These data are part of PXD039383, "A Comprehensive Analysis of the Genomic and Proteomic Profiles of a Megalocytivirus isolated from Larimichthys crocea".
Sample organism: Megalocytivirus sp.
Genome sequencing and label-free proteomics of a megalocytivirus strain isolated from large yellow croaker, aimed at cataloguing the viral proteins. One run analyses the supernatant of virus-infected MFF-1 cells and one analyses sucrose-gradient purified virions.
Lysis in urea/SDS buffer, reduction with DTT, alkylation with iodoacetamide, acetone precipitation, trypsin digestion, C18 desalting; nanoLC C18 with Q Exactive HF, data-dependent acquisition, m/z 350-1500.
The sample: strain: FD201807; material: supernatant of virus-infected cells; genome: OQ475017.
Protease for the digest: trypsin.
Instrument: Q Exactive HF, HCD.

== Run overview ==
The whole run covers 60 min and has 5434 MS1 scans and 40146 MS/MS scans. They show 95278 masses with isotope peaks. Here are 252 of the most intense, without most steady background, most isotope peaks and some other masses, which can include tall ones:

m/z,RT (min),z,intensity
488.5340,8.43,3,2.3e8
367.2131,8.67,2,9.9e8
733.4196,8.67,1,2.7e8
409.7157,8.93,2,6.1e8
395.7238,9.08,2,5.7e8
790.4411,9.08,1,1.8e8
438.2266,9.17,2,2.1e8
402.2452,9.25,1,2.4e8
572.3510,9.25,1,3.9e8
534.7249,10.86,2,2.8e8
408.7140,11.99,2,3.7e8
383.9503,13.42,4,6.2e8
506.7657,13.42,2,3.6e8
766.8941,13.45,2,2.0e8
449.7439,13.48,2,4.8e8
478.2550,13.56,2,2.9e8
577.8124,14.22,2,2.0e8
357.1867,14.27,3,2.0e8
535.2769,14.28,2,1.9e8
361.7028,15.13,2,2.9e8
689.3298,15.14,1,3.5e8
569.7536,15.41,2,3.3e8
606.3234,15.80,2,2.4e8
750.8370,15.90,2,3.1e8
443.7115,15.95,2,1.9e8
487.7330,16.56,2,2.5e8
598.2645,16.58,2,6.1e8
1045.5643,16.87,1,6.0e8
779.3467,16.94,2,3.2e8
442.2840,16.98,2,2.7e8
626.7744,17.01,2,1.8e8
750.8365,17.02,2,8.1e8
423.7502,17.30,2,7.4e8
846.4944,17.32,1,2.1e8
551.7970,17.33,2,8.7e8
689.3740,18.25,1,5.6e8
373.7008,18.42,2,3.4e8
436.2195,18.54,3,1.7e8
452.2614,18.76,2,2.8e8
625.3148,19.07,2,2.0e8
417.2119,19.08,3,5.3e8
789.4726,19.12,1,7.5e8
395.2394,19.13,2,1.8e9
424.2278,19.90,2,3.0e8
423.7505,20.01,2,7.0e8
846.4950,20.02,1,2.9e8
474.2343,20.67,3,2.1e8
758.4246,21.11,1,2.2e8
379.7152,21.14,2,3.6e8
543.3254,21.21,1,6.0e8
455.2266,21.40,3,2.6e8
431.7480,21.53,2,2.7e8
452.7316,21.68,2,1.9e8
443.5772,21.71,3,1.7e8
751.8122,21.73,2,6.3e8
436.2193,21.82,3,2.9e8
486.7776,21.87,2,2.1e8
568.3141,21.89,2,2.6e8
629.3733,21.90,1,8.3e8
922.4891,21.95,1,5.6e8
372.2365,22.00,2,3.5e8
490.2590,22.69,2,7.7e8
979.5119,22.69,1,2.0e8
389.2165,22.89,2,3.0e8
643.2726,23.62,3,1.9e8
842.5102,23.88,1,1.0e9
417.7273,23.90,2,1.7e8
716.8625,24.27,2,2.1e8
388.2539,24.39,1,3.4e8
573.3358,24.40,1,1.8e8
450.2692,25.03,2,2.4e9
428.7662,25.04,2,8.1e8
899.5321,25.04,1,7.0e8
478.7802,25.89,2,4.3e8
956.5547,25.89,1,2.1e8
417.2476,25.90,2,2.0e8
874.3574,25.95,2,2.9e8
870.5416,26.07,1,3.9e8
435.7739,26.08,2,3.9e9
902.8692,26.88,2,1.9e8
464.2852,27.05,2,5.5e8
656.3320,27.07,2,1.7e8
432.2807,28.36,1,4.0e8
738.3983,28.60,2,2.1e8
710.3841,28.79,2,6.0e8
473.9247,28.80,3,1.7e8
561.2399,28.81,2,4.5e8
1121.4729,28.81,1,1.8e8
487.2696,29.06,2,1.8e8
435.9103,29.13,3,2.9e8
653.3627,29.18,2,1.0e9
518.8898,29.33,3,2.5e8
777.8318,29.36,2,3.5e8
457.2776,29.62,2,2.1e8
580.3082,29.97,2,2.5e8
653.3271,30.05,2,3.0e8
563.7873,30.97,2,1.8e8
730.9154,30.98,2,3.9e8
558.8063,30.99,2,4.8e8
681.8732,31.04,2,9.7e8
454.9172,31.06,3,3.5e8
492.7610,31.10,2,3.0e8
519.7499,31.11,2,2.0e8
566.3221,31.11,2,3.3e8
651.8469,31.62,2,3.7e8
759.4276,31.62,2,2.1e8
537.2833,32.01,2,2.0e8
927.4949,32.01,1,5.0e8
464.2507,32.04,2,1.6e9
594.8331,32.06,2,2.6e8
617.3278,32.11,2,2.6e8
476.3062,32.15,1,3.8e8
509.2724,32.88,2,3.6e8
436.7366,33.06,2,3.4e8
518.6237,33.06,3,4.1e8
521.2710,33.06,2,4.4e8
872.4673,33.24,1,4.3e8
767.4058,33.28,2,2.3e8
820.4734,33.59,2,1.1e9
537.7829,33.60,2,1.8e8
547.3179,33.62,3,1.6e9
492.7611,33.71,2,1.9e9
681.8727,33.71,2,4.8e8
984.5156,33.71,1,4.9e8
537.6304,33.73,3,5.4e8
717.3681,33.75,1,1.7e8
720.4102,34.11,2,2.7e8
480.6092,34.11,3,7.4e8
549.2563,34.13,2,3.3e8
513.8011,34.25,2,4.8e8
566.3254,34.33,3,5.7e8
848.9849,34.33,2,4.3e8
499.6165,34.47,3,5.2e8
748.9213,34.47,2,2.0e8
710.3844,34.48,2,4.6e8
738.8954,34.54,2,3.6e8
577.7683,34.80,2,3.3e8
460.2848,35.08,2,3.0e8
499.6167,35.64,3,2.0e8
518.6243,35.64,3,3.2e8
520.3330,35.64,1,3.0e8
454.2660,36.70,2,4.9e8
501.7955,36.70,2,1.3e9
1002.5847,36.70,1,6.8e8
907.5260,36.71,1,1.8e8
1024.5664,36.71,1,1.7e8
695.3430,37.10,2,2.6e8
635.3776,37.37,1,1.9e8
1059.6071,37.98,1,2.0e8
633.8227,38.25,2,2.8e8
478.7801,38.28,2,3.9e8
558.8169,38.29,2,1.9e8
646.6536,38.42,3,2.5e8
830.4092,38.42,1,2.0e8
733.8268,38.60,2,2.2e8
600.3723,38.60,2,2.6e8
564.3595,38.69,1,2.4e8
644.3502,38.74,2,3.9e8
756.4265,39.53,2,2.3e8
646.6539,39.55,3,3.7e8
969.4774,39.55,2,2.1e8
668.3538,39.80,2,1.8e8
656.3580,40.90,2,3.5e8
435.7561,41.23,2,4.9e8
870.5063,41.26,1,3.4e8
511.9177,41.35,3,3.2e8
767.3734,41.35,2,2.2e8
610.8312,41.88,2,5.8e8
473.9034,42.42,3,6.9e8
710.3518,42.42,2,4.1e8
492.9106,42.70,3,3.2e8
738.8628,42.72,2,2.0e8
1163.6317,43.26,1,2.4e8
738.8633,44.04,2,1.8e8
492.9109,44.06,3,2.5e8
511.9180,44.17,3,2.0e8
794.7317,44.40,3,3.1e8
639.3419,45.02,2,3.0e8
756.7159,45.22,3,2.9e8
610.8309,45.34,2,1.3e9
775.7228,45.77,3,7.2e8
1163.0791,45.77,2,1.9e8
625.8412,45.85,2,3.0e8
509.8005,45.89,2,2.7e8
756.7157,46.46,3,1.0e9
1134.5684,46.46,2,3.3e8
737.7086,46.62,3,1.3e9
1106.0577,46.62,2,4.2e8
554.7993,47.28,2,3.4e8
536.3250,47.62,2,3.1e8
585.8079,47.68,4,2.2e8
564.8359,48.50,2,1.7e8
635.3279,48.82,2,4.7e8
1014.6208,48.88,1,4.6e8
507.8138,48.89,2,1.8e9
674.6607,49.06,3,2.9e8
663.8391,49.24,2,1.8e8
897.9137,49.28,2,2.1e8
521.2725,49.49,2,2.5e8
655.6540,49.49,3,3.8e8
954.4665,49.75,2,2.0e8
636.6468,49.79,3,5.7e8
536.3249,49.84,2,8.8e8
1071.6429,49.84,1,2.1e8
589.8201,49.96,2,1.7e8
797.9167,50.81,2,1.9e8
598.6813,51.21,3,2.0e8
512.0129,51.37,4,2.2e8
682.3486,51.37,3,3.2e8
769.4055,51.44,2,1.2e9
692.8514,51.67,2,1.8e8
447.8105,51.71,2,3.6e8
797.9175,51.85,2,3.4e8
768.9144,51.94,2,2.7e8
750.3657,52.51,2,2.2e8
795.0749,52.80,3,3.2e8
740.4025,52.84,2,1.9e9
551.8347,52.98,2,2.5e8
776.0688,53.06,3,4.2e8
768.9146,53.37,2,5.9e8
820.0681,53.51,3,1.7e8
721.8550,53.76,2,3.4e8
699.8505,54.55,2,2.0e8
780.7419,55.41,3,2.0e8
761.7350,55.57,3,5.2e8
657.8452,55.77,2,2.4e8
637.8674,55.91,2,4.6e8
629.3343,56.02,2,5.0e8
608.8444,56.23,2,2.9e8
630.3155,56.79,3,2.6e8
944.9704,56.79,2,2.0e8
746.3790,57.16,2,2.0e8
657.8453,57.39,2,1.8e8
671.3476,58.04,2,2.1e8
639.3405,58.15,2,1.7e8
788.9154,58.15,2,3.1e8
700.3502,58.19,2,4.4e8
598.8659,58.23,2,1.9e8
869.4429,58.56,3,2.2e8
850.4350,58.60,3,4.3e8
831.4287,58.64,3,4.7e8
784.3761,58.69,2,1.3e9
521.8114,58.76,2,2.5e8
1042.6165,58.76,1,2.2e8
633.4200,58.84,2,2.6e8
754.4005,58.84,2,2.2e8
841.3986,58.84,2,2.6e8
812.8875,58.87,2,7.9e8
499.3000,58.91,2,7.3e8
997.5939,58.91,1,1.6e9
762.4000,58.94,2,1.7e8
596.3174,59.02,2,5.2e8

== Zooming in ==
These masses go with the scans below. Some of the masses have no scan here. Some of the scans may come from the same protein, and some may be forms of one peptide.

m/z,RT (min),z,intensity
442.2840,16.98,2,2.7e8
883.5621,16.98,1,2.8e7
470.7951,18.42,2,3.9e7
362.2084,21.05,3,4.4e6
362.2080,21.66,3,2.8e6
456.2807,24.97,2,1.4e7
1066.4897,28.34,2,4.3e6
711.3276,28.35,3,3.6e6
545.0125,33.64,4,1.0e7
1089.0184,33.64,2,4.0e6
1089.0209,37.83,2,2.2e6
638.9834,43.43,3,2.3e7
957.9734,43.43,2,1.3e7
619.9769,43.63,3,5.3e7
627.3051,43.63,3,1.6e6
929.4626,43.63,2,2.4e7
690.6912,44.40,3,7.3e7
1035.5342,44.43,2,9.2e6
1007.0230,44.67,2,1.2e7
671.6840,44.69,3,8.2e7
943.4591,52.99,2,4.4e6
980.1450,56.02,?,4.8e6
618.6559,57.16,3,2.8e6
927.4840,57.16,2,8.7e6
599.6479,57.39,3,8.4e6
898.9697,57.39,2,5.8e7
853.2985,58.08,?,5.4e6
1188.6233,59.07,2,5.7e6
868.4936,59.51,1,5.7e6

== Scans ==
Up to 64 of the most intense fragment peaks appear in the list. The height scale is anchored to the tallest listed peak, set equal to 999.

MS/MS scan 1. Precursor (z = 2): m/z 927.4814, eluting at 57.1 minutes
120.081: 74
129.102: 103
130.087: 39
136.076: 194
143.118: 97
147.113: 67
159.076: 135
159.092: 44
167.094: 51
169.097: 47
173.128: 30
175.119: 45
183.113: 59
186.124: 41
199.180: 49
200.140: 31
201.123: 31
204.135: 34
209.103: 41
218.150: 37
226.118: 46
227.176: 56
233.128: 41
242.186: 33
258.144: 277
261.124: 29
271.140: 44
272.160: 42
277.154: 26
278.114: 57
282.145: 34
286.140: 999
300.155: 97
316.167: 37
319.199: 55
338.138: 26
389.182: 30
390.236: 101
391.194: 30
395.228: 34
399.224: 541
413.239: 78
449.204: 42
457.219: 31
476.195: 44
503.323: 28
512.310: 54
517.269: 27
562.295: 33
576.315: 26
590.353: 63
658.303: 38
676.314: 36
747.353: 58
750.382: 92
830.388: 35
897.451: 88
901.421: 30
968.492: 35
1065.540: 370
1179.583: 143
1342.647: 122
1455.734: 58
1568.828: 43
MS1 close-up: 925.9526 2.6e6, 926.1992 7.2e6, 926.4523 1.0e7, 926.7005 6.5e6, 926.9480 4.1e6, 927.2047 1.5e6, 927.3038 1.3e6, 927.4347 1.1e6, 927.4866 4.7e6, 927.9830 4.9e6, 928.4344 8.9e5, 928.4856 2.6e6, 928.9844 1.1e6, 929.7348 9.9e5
Annotation:
286.14  b2
399.22  b3
1065.54  y10
258.14  a2
136.08  immonium Y
1179.58  y11
1342.65  y12
129.10  a1
390.24  y4
750.38  y7
897.45  y8
120.08  immonium F
147.11  y1
590.35  y6
1455.73  y13
278.11  int. YN
227.18  int. LL
319.20  y3
512.31  b4
199.18  int. LL-CO
169.10  int. PA
476.20  int. PAFC[Carbamidomethyl]
1568.83  y14
272.16  int. SLA
130.09  y1-NH3
218.15  y2
316.17  int. PAF
676.31  int. PAFC[Carbamidomethyl]SL
968.49  y9
201.12  y2-NH3
200.14  y2-H2O
503.32  y5
277.15  int. LY
Potential peptides: {"[Carbamidomethyl]-VELLYNPAFC[Carbamidomethyl]SLATAK": "50%", "VE[Carbamidomethyl]LLYNPAFC[Carbamidomethyl]SLATAK": "20%"}
The peaks do not settle the modification site.

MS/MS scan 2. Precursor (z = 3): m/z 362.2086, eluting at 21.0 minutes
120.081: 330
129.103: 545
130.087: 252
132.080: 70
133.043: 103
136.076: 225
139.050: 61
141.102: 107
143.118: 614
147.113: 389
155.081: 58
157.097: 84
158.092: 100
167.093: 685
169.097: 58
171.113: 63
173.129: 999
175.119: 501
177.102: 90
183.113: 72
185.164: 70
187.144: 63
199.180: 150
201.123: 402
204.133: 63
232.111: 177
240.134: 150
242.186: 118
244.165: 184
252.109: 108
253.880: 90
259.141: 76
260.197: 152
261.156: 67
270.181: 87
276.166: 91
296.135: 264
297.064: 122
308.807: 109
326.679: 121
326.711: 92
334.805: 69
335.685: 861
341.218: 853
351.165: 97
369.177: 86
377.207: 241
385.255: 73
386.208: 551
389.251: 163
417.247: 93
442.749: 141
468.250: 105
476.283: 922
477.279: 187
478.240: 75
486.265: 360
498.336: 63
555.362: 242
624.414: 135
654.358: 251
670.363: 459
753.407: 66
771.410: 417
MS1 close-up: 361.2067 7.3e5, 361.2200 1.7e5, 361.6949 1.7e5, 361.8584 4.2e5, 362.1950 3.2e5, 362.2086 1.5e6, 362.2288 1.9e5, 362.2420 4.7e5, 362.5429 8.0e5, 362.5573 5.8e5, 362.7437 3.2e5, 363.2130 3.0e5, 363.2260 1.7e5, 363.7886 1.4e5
Annotation:
173.13  a2
476.28  y4
335.69  y5(2+)
386.21  y6(2+)
175.12  y1
670.36  y5
771.41  y6
201.12  b2
486.27  y8(2+)
296.14  int. TH[Carbamidomethyl]
377.21  y6-H2O(2+)
389.25  y3
442.75  y7(2+)
326.68  y5-H2O(2+)
158.09  y1-NH3
276.17  y2
259.14  y2-NH3
183.11  b2-H2O
753.41  y6-H2O
Potential peptides: {"ISLTH[Carbamidomethyl]SLTR": "90%"}

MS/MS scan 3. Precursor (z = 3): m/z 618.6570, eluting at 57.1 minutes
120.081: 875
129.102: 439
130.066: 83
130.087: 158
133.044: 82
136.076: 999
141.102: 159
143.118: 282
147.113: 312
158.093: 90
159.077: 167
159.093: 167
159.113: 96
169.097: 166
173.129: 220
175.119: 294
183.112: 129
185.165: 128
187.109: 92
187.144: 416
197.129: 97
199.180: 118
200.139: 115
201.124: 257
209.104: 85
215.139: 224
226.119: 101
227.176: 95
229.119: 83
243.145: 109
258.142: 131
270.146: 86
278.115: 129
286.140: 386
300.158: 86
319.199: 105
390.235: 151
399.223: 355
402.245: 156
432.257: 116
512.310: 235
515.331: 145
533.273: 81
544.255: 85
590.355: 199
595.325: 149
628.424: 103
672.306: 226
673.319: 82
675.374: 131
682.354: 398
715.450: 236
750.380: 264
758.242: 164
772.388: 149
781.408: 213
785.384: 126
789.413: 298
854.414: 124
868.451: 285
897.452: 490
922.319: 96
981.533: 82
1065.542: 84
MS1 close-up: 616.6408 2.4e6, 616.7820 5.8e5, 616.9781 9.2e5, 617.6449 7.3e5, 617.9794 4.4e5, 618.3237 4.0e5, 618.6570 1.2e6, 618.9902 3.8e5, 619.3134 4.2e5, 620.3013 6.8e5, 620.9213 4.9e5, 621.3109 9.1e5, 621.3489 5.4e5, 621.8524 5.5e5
Annotation:
136.08  immonium Y
120.08  immonium F
897.45  y8
129.10  a1
286.14  b2
399.22  b3
147.11  y1
789.41  b6
868.45  b7-H2O
750.38  y7
201.12  y2-NH3
512.31  b4
590.36  y6
169.10  int. PA
141.10  int. PA-CO
130.09  y1-NH3
390.24  y4
772.39  b6-NH3
258.14  a2
675.37  b5
278.12  int. YN
199.18  int. LL-CO
200.14  y2-H2O
319.20  y3
227.18  int. LL
187.11  y4-NH3(2+)
1065.54  y10
133.04  immonium C(cam)
533.27  y10(2+)
Potential peptides: {"[Carbamidomethyl]-VELLYNPAFC[Carbamidomethyl]SLATAK": "50%", "VE[Carbamidomethyl]LLYNPAFC[Carbamidomethyl]SLATAK": "20%"}
The peaks do not settle the modification site.

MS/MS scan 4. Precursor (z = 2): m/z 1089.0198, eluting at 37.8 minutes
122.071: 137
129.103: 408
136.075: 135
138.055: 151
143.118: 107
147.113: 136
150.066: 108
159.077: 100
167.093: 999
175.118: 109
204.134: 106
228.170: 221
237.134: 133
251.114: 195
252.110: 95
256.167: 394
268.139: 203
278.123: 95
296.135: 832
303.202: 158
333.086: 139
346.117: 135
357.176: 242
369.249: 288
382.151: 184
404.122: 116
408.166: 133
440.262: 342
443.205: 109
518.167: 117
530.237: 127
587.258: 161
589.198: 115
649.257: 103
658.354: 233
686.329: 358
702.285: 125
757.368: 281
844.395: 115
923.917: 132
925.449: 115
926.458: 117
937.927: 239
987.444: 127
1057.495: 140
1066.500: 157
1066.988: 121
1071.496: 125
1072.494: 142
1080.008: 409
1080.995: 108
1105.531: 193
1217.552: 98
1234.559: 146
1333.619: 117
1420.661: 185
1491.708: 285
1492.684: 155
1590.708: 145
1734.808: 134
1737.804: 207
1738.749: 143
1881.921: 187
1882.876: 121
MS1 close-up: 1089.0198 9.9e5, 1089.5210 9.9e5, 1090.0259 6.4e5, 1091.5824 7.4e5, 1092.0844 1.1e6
Annotation:
167.09  a1
296.14  b2
1080.01  p-H2O(2+)
129.10  y1-H2O
686.33  b6
440.26  y4
1491.71  y15
757.37  b7
937.93  b18(2+)
658.35  y6
1737.80  b17
268.14  a2
1105.53  y11
1881.92  y19
1420.66  y14
587.26  b5
303.20  y3
1234.56  y12
1590.71  b16
1072.49  b10
147.11  y1
1734.81  y18
237.13  int. HV
987.44  b19(2+)
530.24  b4
1333.62  b13
926.46  b9-H2O 13C
925.45  b9-H2O
844.40  b8
443.21  b3
204.13  y2
159.08  int. AS
1217.55  y12-NH3
278.12  b2-H2O
Potential peptides: {"H[Carbamidomethyl]TFSGVASVESSSGEAFHVGK": "65%", "[Carbamidomethyl]-HTFSGVASVESSSGEAFHVGK": "10%"}
The peaks do not settle the modification site.

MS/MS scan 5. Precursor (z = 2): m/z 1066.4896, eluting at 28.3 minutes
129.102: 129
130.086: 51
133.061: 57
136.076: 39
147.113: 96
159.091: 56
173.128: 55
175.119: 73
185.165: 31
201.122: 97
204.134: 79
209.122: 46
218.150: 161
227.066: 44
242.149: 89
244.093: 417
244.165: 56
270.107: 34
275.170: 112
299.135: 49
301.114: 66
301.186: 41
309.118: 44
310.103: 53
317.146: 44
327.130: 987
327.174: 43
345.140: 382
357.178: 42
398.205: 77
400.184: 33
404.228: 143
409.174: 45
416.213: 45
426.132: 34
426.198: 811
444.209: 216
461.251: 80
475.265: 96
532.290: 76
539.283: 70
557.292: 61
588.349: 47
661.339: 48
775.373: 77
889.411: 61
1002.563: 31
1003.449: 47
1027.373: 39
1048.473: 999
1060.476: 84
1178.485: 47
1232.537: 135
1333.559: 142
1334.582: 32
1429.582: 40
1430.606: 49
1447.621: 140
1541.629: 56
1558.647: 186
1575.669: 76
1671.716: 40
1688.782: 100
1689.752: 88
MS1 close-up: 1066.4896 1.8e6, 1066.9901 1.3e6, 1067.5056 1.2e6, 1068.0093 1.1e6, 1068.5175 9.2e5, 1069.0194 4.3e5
Annotation:
327.13  b3-H2O
426.20  b4-H2O
244.09  b2
345.14  b3
444.21  b4
1558.65  y14-NH3
1447.62  y13
1232.54  y11
201.12  int. TV
242.15  int. IQ
1060.48  y9
1575.67  y14
539.28  b5-H2O
557.29  b5
133.06  y1
159.09  immonium W
173.13  int. TV-CO
1430.61  y13-NH3
416.21  a4
317.15  a3
227.07  b2-NH3
Potential peptides: {"DQTVIQNTDGNNNEAWAKN": "99%"}

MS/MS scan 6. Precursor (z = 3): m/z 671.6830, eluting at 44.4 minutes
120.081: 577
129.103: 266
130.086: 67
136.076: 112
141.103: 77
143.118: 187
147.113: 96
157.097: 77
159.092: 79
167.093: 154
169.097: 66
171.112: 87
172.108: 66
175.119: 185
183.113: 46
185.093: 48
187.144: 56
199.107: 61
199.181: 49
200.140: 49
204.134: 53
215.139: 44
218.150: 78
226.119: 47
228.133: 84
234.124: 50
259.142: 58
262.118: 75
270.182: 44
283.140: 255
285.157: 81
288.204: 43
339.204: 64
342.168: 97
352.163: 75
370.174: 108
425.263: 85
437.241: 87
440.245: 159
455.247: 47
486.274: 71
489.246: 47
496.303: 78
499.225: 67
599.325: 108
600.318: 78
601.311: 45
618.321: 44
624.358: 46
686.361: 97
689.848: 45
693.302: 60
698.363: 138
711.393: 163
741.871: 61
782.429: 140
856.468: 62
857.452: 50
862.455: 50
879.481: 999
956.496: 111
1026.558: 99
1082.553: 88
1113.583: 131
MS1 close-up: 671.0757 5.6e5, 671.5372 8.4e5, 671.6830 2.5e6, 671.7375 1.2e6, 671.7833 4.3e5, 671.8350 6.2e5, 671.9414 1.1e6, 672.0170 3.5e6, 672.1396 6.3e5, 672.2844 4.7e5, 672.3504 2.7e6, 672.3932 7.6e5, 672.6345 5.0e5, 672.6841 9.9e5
Annotation:
879.48  y8
120.08  immonium F
129.10  a2
283.14  int. PGQ
143.12  int. GL-CO
175.12  y1
711.39  y6
440.25  y8(2+)
782.43  y7
698.36  y13(2+)
1113.58  y10
370.17  int. SPGQ
1026.56  y9
171.11  int. GL
425.26  y3
228.13  int. LN
285.16  int. GLN
496.30  y4
600.32  b6-H2O
157.10  b2
141.10  int. PA-CO
262.12  int. NF
169.10  int. PA
741.87  y14(2+)
234.12  int. NF-CO
862.46  y8-NH3
200.14  int. LN-CO
185.09  int. SP
624.36  y5
689.85  y13-NH3(2+)
618.32  b6
270.18  b3
288.20  y2
Potential peptides: {"VGLNFSPGQSFPASQAHLR": "99%"}

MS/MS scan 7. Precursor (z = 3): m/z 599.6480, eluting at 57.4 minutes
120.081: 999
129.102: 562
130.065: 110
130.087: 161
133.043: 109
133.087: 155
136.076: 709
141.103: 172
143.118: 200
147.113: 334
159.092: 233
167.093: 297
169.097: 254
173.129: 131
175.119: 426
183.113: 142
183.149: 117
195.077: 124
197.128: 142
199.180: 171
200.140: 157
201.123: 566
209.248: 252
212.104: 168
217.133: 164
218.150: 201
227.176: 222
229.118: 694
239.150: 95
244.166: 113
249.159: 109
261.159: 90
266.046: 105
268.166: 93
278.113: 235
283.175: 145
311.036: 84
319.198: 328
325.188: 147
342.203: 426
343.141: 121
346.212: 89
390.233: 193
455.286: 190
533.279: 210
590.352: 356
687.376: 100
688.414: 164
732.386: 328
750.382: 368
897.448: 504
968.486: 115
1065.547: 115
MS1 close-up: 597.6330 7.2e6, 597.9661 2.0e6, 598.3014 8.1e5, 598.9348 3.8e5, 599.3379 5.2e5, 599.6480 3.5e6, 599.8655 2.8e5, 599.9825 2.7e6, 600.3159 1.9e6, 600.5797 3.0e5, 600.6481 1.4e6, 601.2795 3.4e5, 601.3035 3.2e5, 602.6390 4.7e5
Annotation:
120.08  immonium F
136.08  immonium Y
229.12  b2
201.12  a2
129.10  y1-H2O
897.45  y8
342.20  b3
750.38  y7
590.35  y6
147.11  y1
732.39  b6
319.20  y3
169.10  int. PA
278.11  int. YN
227.18  int. LL
533.28  y10(2+)
218.15  y2
390.23  y4
455.29  b4
141.10  int. PA-CO
199.18  int. LL-CO
212.10  int. NP
130.09  y1-NH3
200.14  y2-H2O
968.49  y9
1065.55  y10
133.04  immonium C(cam)
Potential peptides: {"VELLYNPAFC[Carbamidomethyl]SLATAK": "99%"}

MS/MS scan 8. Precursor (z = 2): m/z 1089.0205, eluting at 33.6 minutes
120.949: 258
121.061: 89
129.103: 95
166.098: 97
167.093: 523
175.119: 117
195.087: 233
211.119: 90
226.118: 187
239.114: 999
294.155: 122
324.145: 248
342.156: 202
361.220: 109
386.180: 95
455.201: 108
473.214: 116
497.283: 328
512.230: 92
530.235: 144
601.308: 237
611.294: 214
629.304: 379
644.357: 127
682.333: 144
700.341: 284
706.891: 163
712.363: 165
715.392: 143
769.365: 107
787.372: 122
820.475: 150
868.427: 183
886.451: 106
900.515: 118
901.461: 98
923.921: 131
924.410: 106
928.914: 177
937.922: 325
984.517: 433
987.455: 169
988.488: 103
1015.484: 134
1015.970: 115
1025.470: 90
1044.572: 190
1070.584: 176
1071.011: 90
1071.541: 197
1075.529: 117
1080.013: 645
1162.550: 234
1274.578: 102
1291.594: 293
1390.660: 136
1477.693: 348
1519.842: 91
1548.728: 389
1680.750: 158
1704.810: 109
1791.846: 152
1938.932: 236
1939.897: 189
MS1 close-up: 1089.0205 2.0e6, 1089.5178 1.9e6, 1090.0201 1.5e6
Annotation:
239.11  b2
1080.01  p-H2O(2+)
1548.73  y15
629.30  b6
1477.69  y14
497.28  y4
937.92  b18(2+)
1291.59  y12
700.34  b7
601.31  a6
1938.93  y19
1162.55  y11
611.29  b6-H2O
342.16  int. FH[Carbamidomethyl]
868.43  b9-H2O
928.91  b18-H2O(2+)
987.46  b19(2+)
1680.75  b17
1791.85  y18
530.24  b5
682.33  b7-H2O
715.39  y6
1390.66  y13
1015.48  b10
644.36  y5
294.16  int. H[Carbamidomethyl]V
787.37  b8
1075.53  y10
473.21  b4
1015.97  b20(2+)
1704.81  y17
455.20  b4-H2O
769.37  b8-H2O
886.45  b9
988.49  y9
1274.58  y12-NH3
901.46  y8
386.18  b3
129.10  y1-H2O
512.23  b5-H2O
211.12  a2
Potential peptides: {"HTFSGVASVESSSGEAFH[Carbamidomethyl]VGK": "90%"}

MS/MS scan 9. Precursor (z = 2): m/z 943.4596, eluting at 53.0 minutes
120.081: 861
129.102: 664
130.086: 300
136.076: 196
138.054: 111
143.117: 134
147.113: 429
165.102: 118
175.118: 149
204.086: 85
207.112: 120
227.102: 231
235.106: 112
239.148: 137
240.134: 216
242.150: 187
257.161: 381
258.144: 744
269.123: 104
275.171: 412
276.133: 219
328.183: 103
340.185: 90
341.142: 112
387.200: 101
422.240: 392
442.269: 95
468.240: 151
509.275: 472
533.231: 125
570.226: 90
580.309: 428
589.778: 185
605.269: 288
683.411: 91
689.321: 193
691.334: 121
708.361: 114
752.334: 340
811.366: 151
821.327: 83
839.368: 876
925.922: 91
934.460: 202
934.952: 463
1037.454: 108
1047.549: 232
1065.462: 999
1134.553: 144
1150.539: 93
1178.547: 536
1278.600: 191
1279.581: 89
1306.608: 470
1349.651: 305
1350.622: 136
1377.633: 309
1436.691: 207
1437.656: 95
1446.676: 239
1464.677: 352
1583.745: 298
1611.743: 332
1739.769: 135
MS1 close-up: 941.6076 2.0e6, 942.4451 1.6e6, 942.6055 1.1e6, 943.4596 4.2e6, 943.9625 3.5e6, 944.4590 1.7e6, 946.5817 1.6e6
Annotation:
1065.46  b9
839.37  b7
120.08  immonium F
258.14  y2-NH3
129.10  y1-H2O
1178.55  b10
509.28  y4
1306.61  b11
934.95  p-NH3(2+)
147.11  y1
580.31  y5
275.17  y2
422.24  y3
257.16  y2-H2O
1464.68  b13
752.33  b6
1611.74  b14
1377.63  b12
1349.65  a12
130.09  y1-NH3
1583.75  a14
605.27  b5
1446.68  b13-H2O
1047.55  y9
227.10  int. PE
276.13  int. FQ
934.46  p-H2O(2+)
689.32  b12(2+)
242.15  int. LQ
589.78  b10(2+)
533.23  b9(2+)
691.33  y6-NH3
207.11  int. FS-CO
708.36  y6
235.11  int. FS
340.19  int. PEL
Potential peptides: {"[Formyl]-RFGSEFSPELQASFQK": "35%"}

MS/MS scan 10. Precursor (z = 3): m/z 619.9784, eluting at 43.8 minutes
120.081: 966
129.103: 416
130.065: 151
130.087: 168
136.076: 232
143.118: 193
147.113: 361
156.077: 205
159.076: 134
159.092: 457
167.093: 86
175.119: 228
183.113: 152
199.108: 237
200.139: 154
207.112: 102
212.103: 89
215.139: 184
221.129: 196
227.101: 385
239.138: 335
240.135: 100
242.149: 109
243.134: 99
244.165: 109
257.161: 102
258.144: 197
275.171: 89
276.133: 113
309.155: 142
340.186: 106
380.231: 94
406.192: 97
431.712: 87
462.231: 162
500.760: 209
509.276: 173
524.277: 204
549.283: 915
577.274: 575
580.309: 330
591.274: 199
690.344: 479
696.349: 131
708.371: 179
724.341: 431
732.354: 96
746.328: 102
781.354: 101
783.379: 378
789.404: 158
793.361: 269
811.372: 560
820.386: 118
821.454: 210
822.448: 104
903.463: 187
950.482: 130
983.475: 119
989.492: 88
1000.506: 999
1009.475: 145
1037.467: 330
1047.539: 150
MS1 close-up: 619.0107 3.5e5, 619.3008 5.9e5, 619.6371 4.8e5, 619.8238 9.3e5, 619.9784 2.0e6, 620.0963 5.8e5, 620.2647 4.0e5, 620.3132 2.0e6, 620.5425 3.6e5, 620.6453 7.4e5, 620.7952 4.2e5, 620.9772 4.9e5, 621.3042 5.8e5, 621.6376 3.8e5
Annotation:
120.08  immonium F
577.27  b5
811.37  b7
724.34  b6
129.10  y1-H2O
227.10  int. PE
783.38  b14-H2O(2+)
147.11  y1
1037.47  b9
580.31  y5
793.36  b7-H2O
199.11  int. PE-CO
821.45  y7
524.28  y9(2+)
258.14  y2-NH3
215.14  int. EL-CO
708.37  y6
509.28  y4
130.09  y1-NH3
1047.54  y9
1009.48  a9
159.08  int. AS
696.35  a6
950.48  y8
276.13  int. FQ
242.15  int. LQ
340.19  int. PEL
257.16  y2-H2O
243.13  int. EL
406.19  b7(2+)
275.17  y2
Potential peptides: {"RFGSEFSPELQASFQK": "99%"}

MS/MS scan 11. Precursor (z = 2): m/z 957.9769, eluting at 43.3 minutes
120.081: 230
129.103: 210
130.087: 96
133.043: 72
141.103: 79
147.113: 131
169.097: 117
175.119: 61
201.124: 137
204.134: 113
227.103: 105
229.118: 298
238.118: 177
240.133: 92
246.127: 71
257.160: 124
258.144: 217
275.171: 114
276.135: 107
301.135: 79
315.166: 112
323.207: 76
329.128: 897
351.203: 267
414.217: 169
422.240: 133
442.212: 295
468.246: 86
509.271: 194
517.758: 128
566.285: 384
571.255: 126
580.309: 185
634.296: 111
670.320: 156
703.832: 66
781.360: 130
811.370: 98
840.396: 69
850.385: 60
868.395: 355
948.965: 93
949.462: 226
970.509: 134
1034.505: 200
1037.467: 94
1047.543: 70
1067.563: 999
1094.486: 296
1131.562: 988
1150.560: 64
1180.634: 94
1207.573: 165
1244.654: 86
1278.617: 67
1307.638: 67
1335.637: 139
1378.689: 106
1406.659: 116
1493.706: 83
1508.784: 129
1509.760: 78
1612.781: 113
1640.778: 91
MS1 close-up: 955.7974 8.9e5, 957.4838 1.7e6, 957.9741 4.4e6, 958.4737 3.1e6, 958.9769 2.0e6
Against scan 10, the neutral mass is about 57.03 Da heavier. The peaks in common include that scan's y1, y2, y4, y5 and y9. Moved by the same mass: that scan's b5 to 634.30, b6 to 781.36, b7 to 868.40, b9 to 1094.49.
Annotation:
868.40  b7
1094.49  b9
120.08  immonium F
949.46  p-NH3(2+)
258.14  y2-NH3
129.10  y1-H2O
509.27  y4
580.31  y5
1207.57  b10
1335.64  b11
422.24  y3
147.11  y1
781.36  b6
257.16  y2-H2O
1406.66  b12
275.17  y2
1612.78  a14
634.30  b5
130.09  y1-NH3
948.97  p-H2O(2+)
1640.78  b14
468.25  int. PELQ
1493.71  b13
1047.54  y9
840.40  a7
1307.64  a11
703.83  b12(2+)
850.39  b7-H2O
Potential peptides: {"RFGSE[Carbamidomethyl]FSPELQASFQK": "55%", "[Carbamidomethyl]-RFGSEFSPELQASFQK": "10%"}
The peaks do not settle the modification site.

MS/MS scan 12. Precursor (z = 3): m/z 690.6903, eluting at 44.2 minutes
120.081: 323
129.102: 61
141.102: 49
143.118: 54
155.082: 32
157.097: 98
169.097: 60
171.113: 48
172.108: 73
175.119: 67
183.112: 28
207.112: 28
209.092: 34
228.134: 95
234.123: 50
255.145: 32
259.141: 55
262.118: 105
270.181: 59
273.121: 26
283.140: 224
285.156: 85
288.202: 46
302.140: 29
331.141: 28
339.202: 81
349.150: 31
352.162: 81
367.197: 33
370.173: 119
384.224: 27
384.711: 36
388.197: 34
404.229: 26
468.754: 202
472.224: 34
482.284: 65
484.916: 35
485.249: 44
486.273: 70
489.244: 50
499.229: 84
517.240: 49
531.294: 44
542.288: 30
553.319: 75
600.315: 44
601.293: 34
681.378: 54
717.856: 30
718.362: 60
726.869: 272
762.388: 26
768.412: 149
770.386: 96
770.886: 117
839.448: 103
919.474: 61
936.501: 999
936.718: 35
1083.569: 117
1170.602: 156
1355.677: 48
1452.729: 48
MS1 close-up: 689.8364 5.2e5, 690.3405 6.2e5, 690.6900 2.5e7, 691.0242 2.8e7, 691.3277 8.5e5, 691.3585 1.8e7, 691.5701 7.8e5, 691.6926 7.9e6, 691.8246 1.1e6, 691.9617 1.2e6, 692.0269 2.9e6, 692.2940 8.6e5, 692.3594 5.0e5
Compared with scan 6, this peptide measures about 57.02 Da heavier. The peaks in common include scan 6's b2, b3, y1 and y2. Moved by the same mass: that scan's y3 to 482.28, y4 to 553.32, y5 to 681.38, y6 to 768.41, y7 to 839.45.
Annotation:
936.50  y8
120.08  immonium F
726.87  y13(2+)
283.14  int. PGQ
468.75  y8(2+)
1170.60  y10
768.41  y6
370.17  int. SPGQ
1083.57  y9
770.89  y14(2+) 13C
262.12  int. NF
839.45  y7
157.10  b2
770.39  y14(2+)
228.13  int. LN
285.16  int. GLN
553.32  y4
175.12  y1
482.28  y3
919.47  y8-NH3
129.10  a2
718.36  y13-NH3(2+)
169.10  int. PA
270.18  b3
681.38  y5
143.12  int. GL-CO
234.12  int. NF-CO
141.10  int. PA-CO
517.24  int. PGQSF
1452.73  y13
1355.68  y12
171.11  int. GL
288.20  y2
531.29  b5
600.32  b6-H2O
384.71  y6(2+)
601.29  b6-NH3
367.20  b4-NH3
155.08  int. PG
349.15  int. NFS
542.29  y9(2+)
331.14  int. NFS-H2O
384.22  b4
273.12  int. GQS
Potential peptides: {"VGLNFSPGQSFPASQAH[Carbamidomethyl]LR": "90%"}

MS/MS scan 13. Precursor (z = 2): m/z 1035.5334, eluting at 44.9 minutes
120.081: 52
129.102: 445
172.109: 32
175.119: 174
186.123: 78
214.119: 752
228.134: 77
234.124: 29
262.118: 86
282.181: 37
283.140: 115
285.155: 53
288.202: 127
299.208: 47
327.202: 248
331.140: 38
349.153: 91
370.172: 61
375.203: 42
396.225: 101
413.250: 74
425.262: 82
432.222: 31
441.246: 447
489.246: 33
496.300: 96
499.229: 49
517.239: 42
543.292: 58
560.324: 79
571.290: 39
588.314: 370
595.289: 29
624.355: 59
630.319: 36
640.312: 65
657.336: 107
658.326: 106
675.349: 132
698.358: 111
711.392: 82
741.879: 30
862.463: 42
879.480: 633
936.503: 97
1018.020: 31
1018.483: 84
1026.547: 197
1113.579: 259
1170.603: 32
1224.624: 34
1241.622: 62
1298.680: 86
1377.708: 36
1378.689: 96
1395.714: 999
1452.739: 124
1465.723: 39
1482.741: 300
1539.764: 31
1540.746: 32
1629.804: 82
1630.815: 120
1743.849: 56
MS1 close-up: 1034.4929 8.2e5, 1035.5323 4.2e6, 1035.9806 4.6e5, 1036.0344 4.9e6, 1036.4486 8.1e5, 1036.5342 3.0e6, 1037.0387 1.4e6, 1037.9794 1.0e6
Compared with scan 6, this peptide measures about 57.03 Da heavier. Recurring here: that scan's y4, y5, y6, y8, y9, y10, y13(2+) and y14(2+). Moved by the same mass: that scan's b2 to 214.12, b3 to 327.20, b6 to 675.35.
Annotation:
1395.71  y13
214.12  b2
879.48  y8
441.25  b4
129.10  a1
588.31  b5
1482.74  y14
1113.58  y10
327.20  b3
1026.55  y9
175.12  y1
675.35  b6
288.20  y2
1630.82  y15 13C
283.14  int. PGQ
698.36  y13(2+)
657.34  b6-H2O
658.33  b6-NH3
496.30  y4
1378.69  y13-NH3
349.15  int. NFS
262.12  int. NF
1629.80  y15
425.26  y3
711.39  y6
186.12  a2
228.13  int. LN
413.25  a4
370.17  int. SPGQ
624.36  y5
1743.85  y16
285.16  int. GLN
120.08  immonium F
299.21  a3
862.46  y8-NH3
517.24  int. PGQSF
375.20  int. LNF
1465.72  y14-NH3
571.29  b5-NH3
331.14  int. NFS-H2O
1377.71  y13-H2O
1224.62  y11-NH3
432.22  int. GLNF
741.88  y14(2+)
234.12  int. NF-CO
Potential peptides: {"[Carbamidomethyl]-VGLNFSPGQSFPASQAHLR": "75%"}

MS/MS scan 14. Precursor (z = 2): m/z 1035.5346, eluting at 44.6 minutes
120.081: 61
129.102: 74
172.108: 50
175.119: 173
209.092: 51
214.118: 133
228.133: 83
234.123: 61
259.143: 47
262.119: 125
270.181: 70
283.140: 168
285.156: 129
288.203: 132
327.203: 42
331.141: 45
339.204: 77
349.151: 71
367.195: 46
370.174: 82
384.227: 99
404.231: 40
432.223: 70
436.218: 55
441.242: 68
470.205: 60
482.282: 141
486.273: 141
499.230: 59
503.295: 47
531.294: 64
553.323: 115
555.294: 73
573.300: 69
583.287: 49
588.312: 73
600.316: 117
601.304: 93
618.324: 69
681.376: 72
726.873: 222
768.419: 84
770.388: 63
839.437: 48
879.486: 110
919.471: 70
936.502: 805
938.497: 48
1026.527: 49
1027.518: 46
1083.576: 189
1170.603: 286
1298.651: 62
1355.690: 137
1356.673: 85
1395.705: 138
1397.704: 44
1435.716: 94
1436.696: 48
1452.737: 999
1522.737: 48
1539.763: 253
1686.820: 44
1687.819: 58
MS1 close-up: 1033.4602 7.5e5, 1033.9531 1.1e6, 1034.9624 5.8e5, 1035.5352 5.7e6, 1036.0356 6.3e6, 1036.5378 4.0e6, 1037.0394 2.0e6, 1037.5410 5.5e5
Same neutral mass as scan 12, in a different charge state and at about the same time. The peaks in common include scan 12's y7, y8, y9, y10, y12, y13, y13(2+) and y14(2+).
Annotation:
1452.74  y13
936.50  y8
1170.60  y10
1539.76  y14
726.87  y13(2+)
1083.58  y9
175.12  y1
283.14  int. PGQ
482.28  y3
1355.69  y12
288.20  y2
285.16  int. GLN
262.12  int. NF
600.32  b6-H2O
553.32  y4
384.23  b4
1435.72  y13-NH3
601.30  b6-NH3
768.42  y6
228.13  int. LN
370.17  int. SPGQ
129.10  a2
681.38  y5
349.15  int. NFS
919.47  y8-NH3
432.22  int. GLNF
270.18  b3
618.32  b6
531.29  b5
770.39  y14(2+)
1298.65  y11
120.08  immonium F
234.12  int. NF-CO
1687.82  y15 13C
1026.53  p-H2O(2+)
839.44  y7
1522.74  y14-NH3
503.30  a5
367.20  b4-NH3
331.14  int. NFS-H2O
1686.82  y15
Potential peptides: {"VGLNFSPGQSFPASQAH[Carbamidomethyl]LR": "90%"}

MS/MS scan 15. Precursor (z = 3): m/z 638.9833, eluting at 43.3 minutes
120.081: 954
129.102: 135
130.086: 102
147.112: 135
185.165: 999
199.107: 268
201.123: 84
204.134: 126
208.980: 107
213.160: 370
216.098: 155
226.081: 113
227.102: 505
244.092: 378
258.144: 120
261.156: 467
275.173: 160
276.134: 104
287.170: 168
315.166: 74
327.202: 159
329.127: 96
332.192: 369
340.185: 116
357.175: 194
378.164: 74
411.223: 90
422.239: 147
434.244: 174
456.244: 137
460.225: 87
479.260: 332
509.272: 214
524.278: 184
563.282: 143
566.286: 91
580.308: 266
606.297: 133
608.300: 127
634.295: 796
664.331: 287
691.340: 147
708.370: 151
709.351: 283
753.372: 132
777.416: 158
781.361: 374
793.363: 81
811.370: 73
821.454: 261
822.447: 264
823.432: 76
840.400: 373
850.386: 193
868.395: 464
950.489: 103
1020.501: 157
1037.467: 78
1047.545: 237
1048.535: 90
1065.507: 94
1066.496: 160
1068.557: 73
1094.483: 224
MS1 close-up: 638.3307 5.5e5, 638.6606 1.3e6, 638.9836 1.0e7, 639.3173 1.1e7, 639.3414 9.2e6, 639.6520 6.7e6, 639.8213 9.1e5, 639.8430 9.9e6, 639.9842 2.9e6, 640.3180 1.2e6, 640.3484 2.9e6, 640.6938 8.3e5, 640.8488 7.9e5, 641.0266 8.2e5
Annotation:
120.08  immonium F
634.30  b5
868.40  b7
781.36  b6
840.40  a7
580.31  y5
821.45  y7
1047.55  y9
1094.48  b9
509.27  y4
850.39  b7-H2O
524.28  y9(2+)
1066.50  a9
275.17  y2
708.37  y6
691.34  y6-NH3
422.24  y3
563.28  y5-NH3
129.10  y1-H2O
147.11  y1
606.30  a5
753.37  a6
258.14  y2-NH3
340.19  int. PEL
950.49  y8
130.09  y1-NH3
411.22  y7(2+)
Potential peptides: {"RFGSE[Carbamidomethyl]FSPELQASFQK": "40%", "[Carbamidomethyl]-RFGSEFSPELQASFQK": "25%"}
The peaks do not settle the modification site.

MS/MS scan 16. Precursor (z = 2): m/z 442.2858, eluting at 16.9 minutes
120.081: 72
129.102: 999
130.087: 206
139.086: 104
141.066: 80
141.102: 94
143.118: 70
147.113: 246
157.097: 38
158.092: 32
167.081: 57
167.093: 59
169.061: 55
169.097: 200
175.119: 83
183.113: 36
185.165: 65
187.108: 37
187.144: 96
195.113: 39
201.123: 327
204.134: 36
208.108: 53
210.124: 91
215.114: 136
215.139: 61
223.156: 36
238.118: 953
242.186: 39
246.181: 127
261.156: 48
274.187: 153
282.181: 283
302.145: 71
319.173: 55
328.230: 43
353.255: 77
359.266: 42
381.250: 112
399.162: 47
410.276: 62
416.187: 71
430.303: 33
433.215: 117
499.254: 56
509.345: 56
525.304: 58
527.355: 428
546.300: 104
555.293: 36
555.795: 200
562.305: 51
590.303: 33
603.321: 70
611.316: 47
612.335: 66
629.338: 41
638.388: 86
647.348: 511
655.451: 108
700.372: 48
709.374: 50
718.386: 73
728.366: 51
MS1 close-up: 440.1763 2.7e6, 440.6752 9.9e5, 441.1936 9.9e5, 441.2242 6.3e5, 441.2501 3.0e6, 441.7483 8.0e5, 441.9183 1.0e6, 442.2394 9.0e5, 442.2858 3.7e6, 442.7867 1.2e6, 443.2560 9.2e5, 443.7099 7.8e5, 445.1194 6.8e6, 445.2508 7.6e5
Annotation:
129.10  y1-H2O
527.36  y5
201.12  a2
282.18  int. PAI
147.11  y1
130.09  y1-NH3
246.18  y2
381.25  int. PAIV
655.45  y6
638.39  b6
410.28  int. LKPA
525.30  b5
328.23  y6(2+)
359.27  y3
430.30  y4
Potential peptides: {"DLKPAIVK": "99%"}

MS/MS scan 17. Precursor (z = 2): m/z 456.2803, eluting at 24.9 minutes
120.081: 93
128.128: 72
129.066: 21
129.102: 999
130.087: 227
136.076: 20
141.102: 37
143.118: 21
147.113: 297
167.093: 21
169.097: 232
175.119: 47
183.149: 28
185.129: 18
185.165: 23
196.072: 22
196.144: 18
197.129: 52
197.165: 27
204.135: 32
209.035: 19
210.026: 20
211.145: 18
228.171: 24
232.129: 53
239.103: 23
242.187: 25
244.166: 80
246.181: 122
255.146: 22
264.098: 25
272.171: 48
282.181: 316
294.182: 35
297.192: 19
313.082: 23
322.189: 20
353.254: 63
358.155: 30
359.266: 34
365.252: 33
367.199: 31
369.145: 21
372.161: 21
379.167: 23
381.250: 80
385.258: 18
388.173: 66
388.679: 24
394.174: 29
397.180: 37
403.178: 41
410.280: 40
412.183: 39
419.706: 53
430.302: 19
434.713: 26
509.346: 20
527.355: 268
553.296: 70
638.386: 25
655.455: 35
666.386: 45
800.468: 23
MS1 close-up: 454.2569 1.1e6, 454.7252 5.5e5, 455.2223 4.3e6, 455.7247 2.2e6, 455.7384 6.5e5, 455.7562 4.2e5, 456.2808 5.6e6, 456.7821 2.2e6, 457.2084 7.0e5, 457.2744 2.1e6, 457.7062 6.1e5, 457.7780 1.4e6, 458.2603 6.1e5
Relative to scan 16, this peptide measures about 27.99 Da heavier. The peaks in common include that scan's y1, y2, y3, y4, y5 and y6. Moved by the same mass: that scan's b5 to 553.30, b6 to 666.39.
Annotation:
129.10  y1-H2O
282.18  int. PAI
147.11  y1
527.36  y5
130.09  y1-NH3
246.18  y2
381.25  int. PAIV
553.30  b5
666.39  b6
655.46  y6
359.27  y3
367.20  b3-H2O
638.39  a6
228.17  y2-H2O
239.10  b2-H2O
297.19  int. KPA
430.30  y4
Potential peptides: {"[Formyl]-DLKPAIVK": "85%"}

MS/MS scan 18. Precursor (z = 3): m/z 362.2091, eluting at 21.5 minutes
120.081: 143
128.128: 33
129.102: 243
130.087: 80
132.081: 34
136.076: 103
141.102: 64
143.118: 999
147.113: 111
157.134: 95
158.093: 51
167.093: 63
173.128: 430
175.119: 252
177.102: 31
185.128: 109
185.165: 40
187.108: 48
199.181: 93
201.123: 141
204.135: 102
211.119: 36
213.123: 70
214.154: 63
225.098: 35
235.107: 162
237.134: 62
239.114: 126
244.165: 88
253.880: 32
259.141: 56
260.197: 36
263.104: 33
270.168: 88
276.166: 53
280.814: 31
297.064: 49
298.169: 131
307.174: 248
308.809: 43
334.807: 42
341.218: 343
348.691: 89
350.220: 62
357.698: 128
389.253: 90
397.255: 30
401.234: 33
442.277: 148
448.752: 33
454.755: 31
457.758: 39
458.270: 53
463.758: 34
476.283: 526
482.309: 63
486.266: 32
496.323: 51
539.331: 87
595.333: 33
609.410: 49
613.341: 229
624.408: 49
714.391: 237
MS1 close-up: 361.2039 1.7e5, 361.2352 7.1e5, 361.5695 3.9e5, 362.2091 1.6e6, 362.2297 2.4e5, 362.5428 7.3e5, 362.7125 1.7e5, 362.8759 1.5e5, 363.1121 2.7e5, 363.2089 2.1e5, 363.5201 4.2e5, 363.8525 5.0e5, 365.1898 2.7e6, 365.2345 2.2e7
Same precursor as scan 2. A modification may sit on another residue here, which would move the fragments between the two sites. Recurring here: that scan's y1, y2, y3 and y4.
Annotation:
143.12  a1
476.28  y4
173.13  int. SL-CO
175.12  y1
307.17  y5(2+)
714.39  y6
613.34  y5
201.12  int. SL
298.17  y5-H2O(2+)
357.70  y6(2+)
239.11  int. TH
389.25  y3
348.69  b6(2+)
259.14  y2-NH3
276.17  y2
458.27  y4-H2O
158.09  y1-NH3
457.76  y8(2+)
211.12  int. TH-CO
225.10  int. HS
595.33  y5-H2O
448.75  y8-H2O(2+)
Potential peptides: {"[Carbamidomethyl]-ISLTHSLTR": "60%"}

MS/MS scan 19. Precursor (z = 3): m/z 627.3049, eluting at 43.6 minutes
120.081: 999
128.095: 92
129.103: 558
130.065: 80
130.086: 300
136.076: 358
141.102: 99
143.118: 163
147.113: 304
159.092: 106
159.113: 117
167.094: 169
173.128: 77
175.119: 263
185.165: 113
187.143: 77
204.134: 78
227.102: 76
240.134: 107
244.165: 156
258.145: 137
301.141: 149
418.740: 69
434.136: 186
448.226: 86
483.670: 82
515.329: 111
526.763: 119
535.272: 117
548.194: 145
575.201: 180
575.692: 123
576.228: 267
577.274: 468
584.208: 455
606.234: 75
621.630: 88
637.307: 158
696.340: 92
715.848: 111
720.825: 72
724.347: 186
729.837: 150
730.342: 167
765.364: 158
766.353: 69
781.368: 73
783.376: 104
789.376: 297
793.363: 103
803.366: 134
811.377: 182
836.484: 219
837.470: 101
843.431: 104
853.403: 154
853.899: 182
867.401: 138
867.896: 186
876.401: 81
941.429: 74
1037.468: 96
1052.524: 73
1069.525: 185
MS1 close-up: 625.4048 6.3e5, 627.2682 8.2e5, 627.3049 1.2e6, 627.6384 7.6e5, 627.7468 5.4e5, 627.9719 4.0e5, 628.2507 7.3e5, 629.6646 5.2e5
Annotation: none made
Potential peptides: unknown

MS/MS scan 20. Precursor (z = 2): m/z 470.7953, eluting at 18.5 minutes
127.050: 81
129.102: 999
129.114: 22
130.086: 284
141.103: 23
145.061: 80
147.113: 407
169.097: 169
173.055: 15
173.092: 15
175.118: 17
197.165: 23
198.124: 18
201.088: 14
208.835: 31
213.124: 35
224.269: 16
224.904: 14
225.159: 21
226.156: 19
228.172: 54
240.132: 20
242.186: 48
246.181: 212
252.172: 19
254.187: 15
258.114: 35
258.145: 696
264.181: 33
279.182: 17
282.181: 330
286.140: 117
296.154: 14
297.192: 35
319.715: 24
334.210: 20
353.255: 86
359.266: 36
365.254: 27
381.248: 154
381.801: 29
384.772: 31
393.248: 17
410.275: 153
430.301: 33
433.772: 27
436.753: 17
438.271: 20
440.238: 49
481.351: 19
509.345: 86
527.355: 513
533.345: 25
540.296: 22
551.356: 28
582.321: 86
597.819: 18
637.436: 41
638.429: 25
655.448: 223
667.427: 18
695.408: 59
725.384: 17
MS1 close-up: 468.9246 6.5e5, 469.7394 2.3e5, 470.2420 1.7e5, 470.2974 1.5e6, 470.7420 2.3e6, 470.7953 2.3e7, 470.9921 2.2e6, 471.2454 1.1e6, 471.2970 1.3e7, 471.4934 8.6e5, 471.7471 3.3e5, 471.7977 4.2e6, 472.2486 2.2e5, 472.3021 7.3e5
Relative to scan 16, the neutral mass is about 57.02 Da heavier. Recurring here: scan 16's y1, y2, y3, y4, y5 and y6. Moved by the same mass: that scan's b5 to 582.32, b6 to 695.41.
Annotation:
129.10  y1-H2O
258.15  a2
527.36  y5
147.11  y1
282.18  int. PAI
130.09  y1-NH3
655.45  y6
246.18  y2
169.10  int. PA
381.25  int. PAIV
410.28  int. LKPA
286.14  b2
582.32  b5
145.06  a1
695.41  b6
228.17  y2-H2O
242.19  int. LK
359.27  y3
297.19  int. KPA
264.18  y5(2+)
430.30  y4
384.77  y7(2+)
638.43  y6-NH3
319.72  y6-NH3(2+)
141.10  int. PA-CO
226.16  int. KP
173.06  b1
Potential peptides: {"[Carbamidomethyl]-DLKPAIVK": "65%", "D[Carbamidomethyl]LKPAIVK": "25%"}
The peaks do not settle the modification site.

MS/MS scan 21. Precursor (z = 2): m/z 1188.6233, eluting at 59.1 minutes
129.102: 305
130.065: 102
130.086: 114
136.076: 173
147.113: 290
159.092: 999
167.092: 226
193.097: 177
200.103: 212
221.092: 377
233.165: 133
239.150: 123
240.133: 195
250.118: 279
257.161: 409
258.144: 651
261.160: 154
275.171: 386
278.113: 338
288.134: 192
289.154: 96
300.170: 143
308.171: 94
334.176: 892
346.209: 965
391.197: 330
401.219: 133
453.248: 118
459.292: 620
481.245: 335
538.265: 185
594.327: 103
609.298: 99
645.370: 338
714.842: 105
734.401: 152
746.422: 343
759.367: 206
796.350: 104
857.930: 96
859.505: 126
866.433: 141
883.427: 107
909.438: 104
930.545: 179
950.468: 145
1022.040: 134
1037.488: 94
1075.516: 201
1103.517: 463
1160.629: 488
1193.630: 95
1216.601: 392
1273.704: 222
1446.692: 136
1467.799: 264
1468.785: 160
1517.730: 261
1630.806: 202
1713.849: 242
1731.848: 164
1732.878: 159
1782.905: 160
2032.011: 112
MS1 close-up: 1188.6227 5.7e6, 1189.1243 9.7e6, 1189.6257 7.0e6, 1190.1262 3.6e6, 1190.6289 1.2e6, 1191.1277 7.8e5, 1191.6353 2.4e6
Annotation:
159.09  immonium W
346.21  y3
334.18  b3
258.14  y2-NH3
459.29  y4
1160.63  y10
1103.52  b9
257.16  y2-H2O
1216.60  b10
275.17  y2
221.09  b2
746.42  y6
645.37  y5
481.25  b4
129.10  y1-H2O
147.11  y1
1467.80  y12
1517.73  b13
1713.85  b15-H2O
1273.70  y11
200.10  int. AQ
759.37  b13(2+)
1630.81  b14
1075.52  a9
288.13  int. TW
538.27  int. H[Carbamidomethyl]ITE
930.55  y8
193.10  a2
136.08  immonium Y
1731.85  b15
1782.91  y15
261.16  int. IF
734.40  y12(2+)
950.47  b16-H2O(2+)
300.17  int. WL
866.43  b15(2+)
1446.69  b12
1022.04  y17(2+)
401.22  int. LTW
233.17  int. IF-CO
859.51  y7
453.25  a4
130.09  y1-NH3
714.84  b12-H2O(2+)
909.44  b8
594.33  b5
308.17  int. H[Carbamidomethyl]I
Potential peptides: {"GYIFIDEAH[Carbamidomethyl]ITEALTWLAQK": "90%"}

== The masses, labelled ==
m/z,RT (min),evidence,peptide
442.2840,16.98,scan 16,DLKPAIVK
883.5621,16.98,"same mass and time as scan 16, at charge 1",DLKPAIVK
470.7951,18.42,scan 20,[Carbamidomethyl]-DLKPAIVK (site uncertain)
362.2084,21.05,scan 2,ISLTH[Carbamidomethyl]SLTR
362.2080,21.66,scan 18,[Carbamidomethyl]-ISLTHSLTR (uncertain)
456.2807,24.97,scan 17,[Formyl]-DLKPAIVK
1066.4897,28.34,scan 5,DQTVIQNTDGNNNEAWAKN
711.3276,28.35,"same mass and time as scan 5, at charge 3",DQTVIQNTDGNNNEAWAKN
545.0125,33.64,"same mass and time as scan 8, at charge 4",HTFSGVASVESSSGEAFH[Carbamidomethyl]VGK
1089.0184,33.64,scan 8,HTFSGVASVESSSGEAFH[Carbamidomethyl]VGK
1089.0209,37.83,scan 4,H[Carbamidomethyl]TFSGVASVESSSGEAFHVGK (uncertain)
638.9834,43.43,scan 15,RFGSE[Carbamidomethyl]FSPELQASFQK (only a guess)
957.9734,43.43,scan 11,RFGSE[Carbamidomethyl]FSPELQASFQK (uncertain)
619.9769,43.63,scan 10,RFGSEFSPELQASFQK
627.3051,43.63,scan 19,unknown
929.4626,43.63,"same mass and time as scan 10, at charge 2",RFGSEFSPELQASFQK
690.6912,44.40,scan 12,VGLNFSPGQSFPASQAH[Carbamidomethyl]LR
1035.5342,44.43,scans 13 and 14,VGLNFSPGQSFPASQAH[Carbamidomethyl]LR
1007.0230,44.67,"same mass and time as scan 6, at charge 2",VGLNFSPGQSFPASQAHLR
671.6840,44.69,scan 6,VGLNFSPGQSFPASQAHLR
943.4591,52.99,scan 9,[Formyl]-RFGSEFSPELQASFQK (only a guess)
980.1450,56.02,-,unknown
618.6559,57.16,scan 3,[Carbamidomethyl]-VELLYNPAFC[Carbamidomethyl]SLATAK (uncertain)
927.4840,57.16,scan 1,[Carbamidomethyl]-VELLYNPAFC[Carbamidomethyl]SLATAK (uncertain)
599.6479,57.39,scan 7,VELLYNPAFC[Carbamidomethyl]SLATAK
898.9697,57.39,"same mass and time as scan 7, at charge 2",VELLYNPAFC[Carbamidomethyl]SLATAK
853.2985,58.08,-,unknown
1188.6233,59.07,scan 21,GYIFIDEAH[Carbamidomethyl]ITEALTWLAQK
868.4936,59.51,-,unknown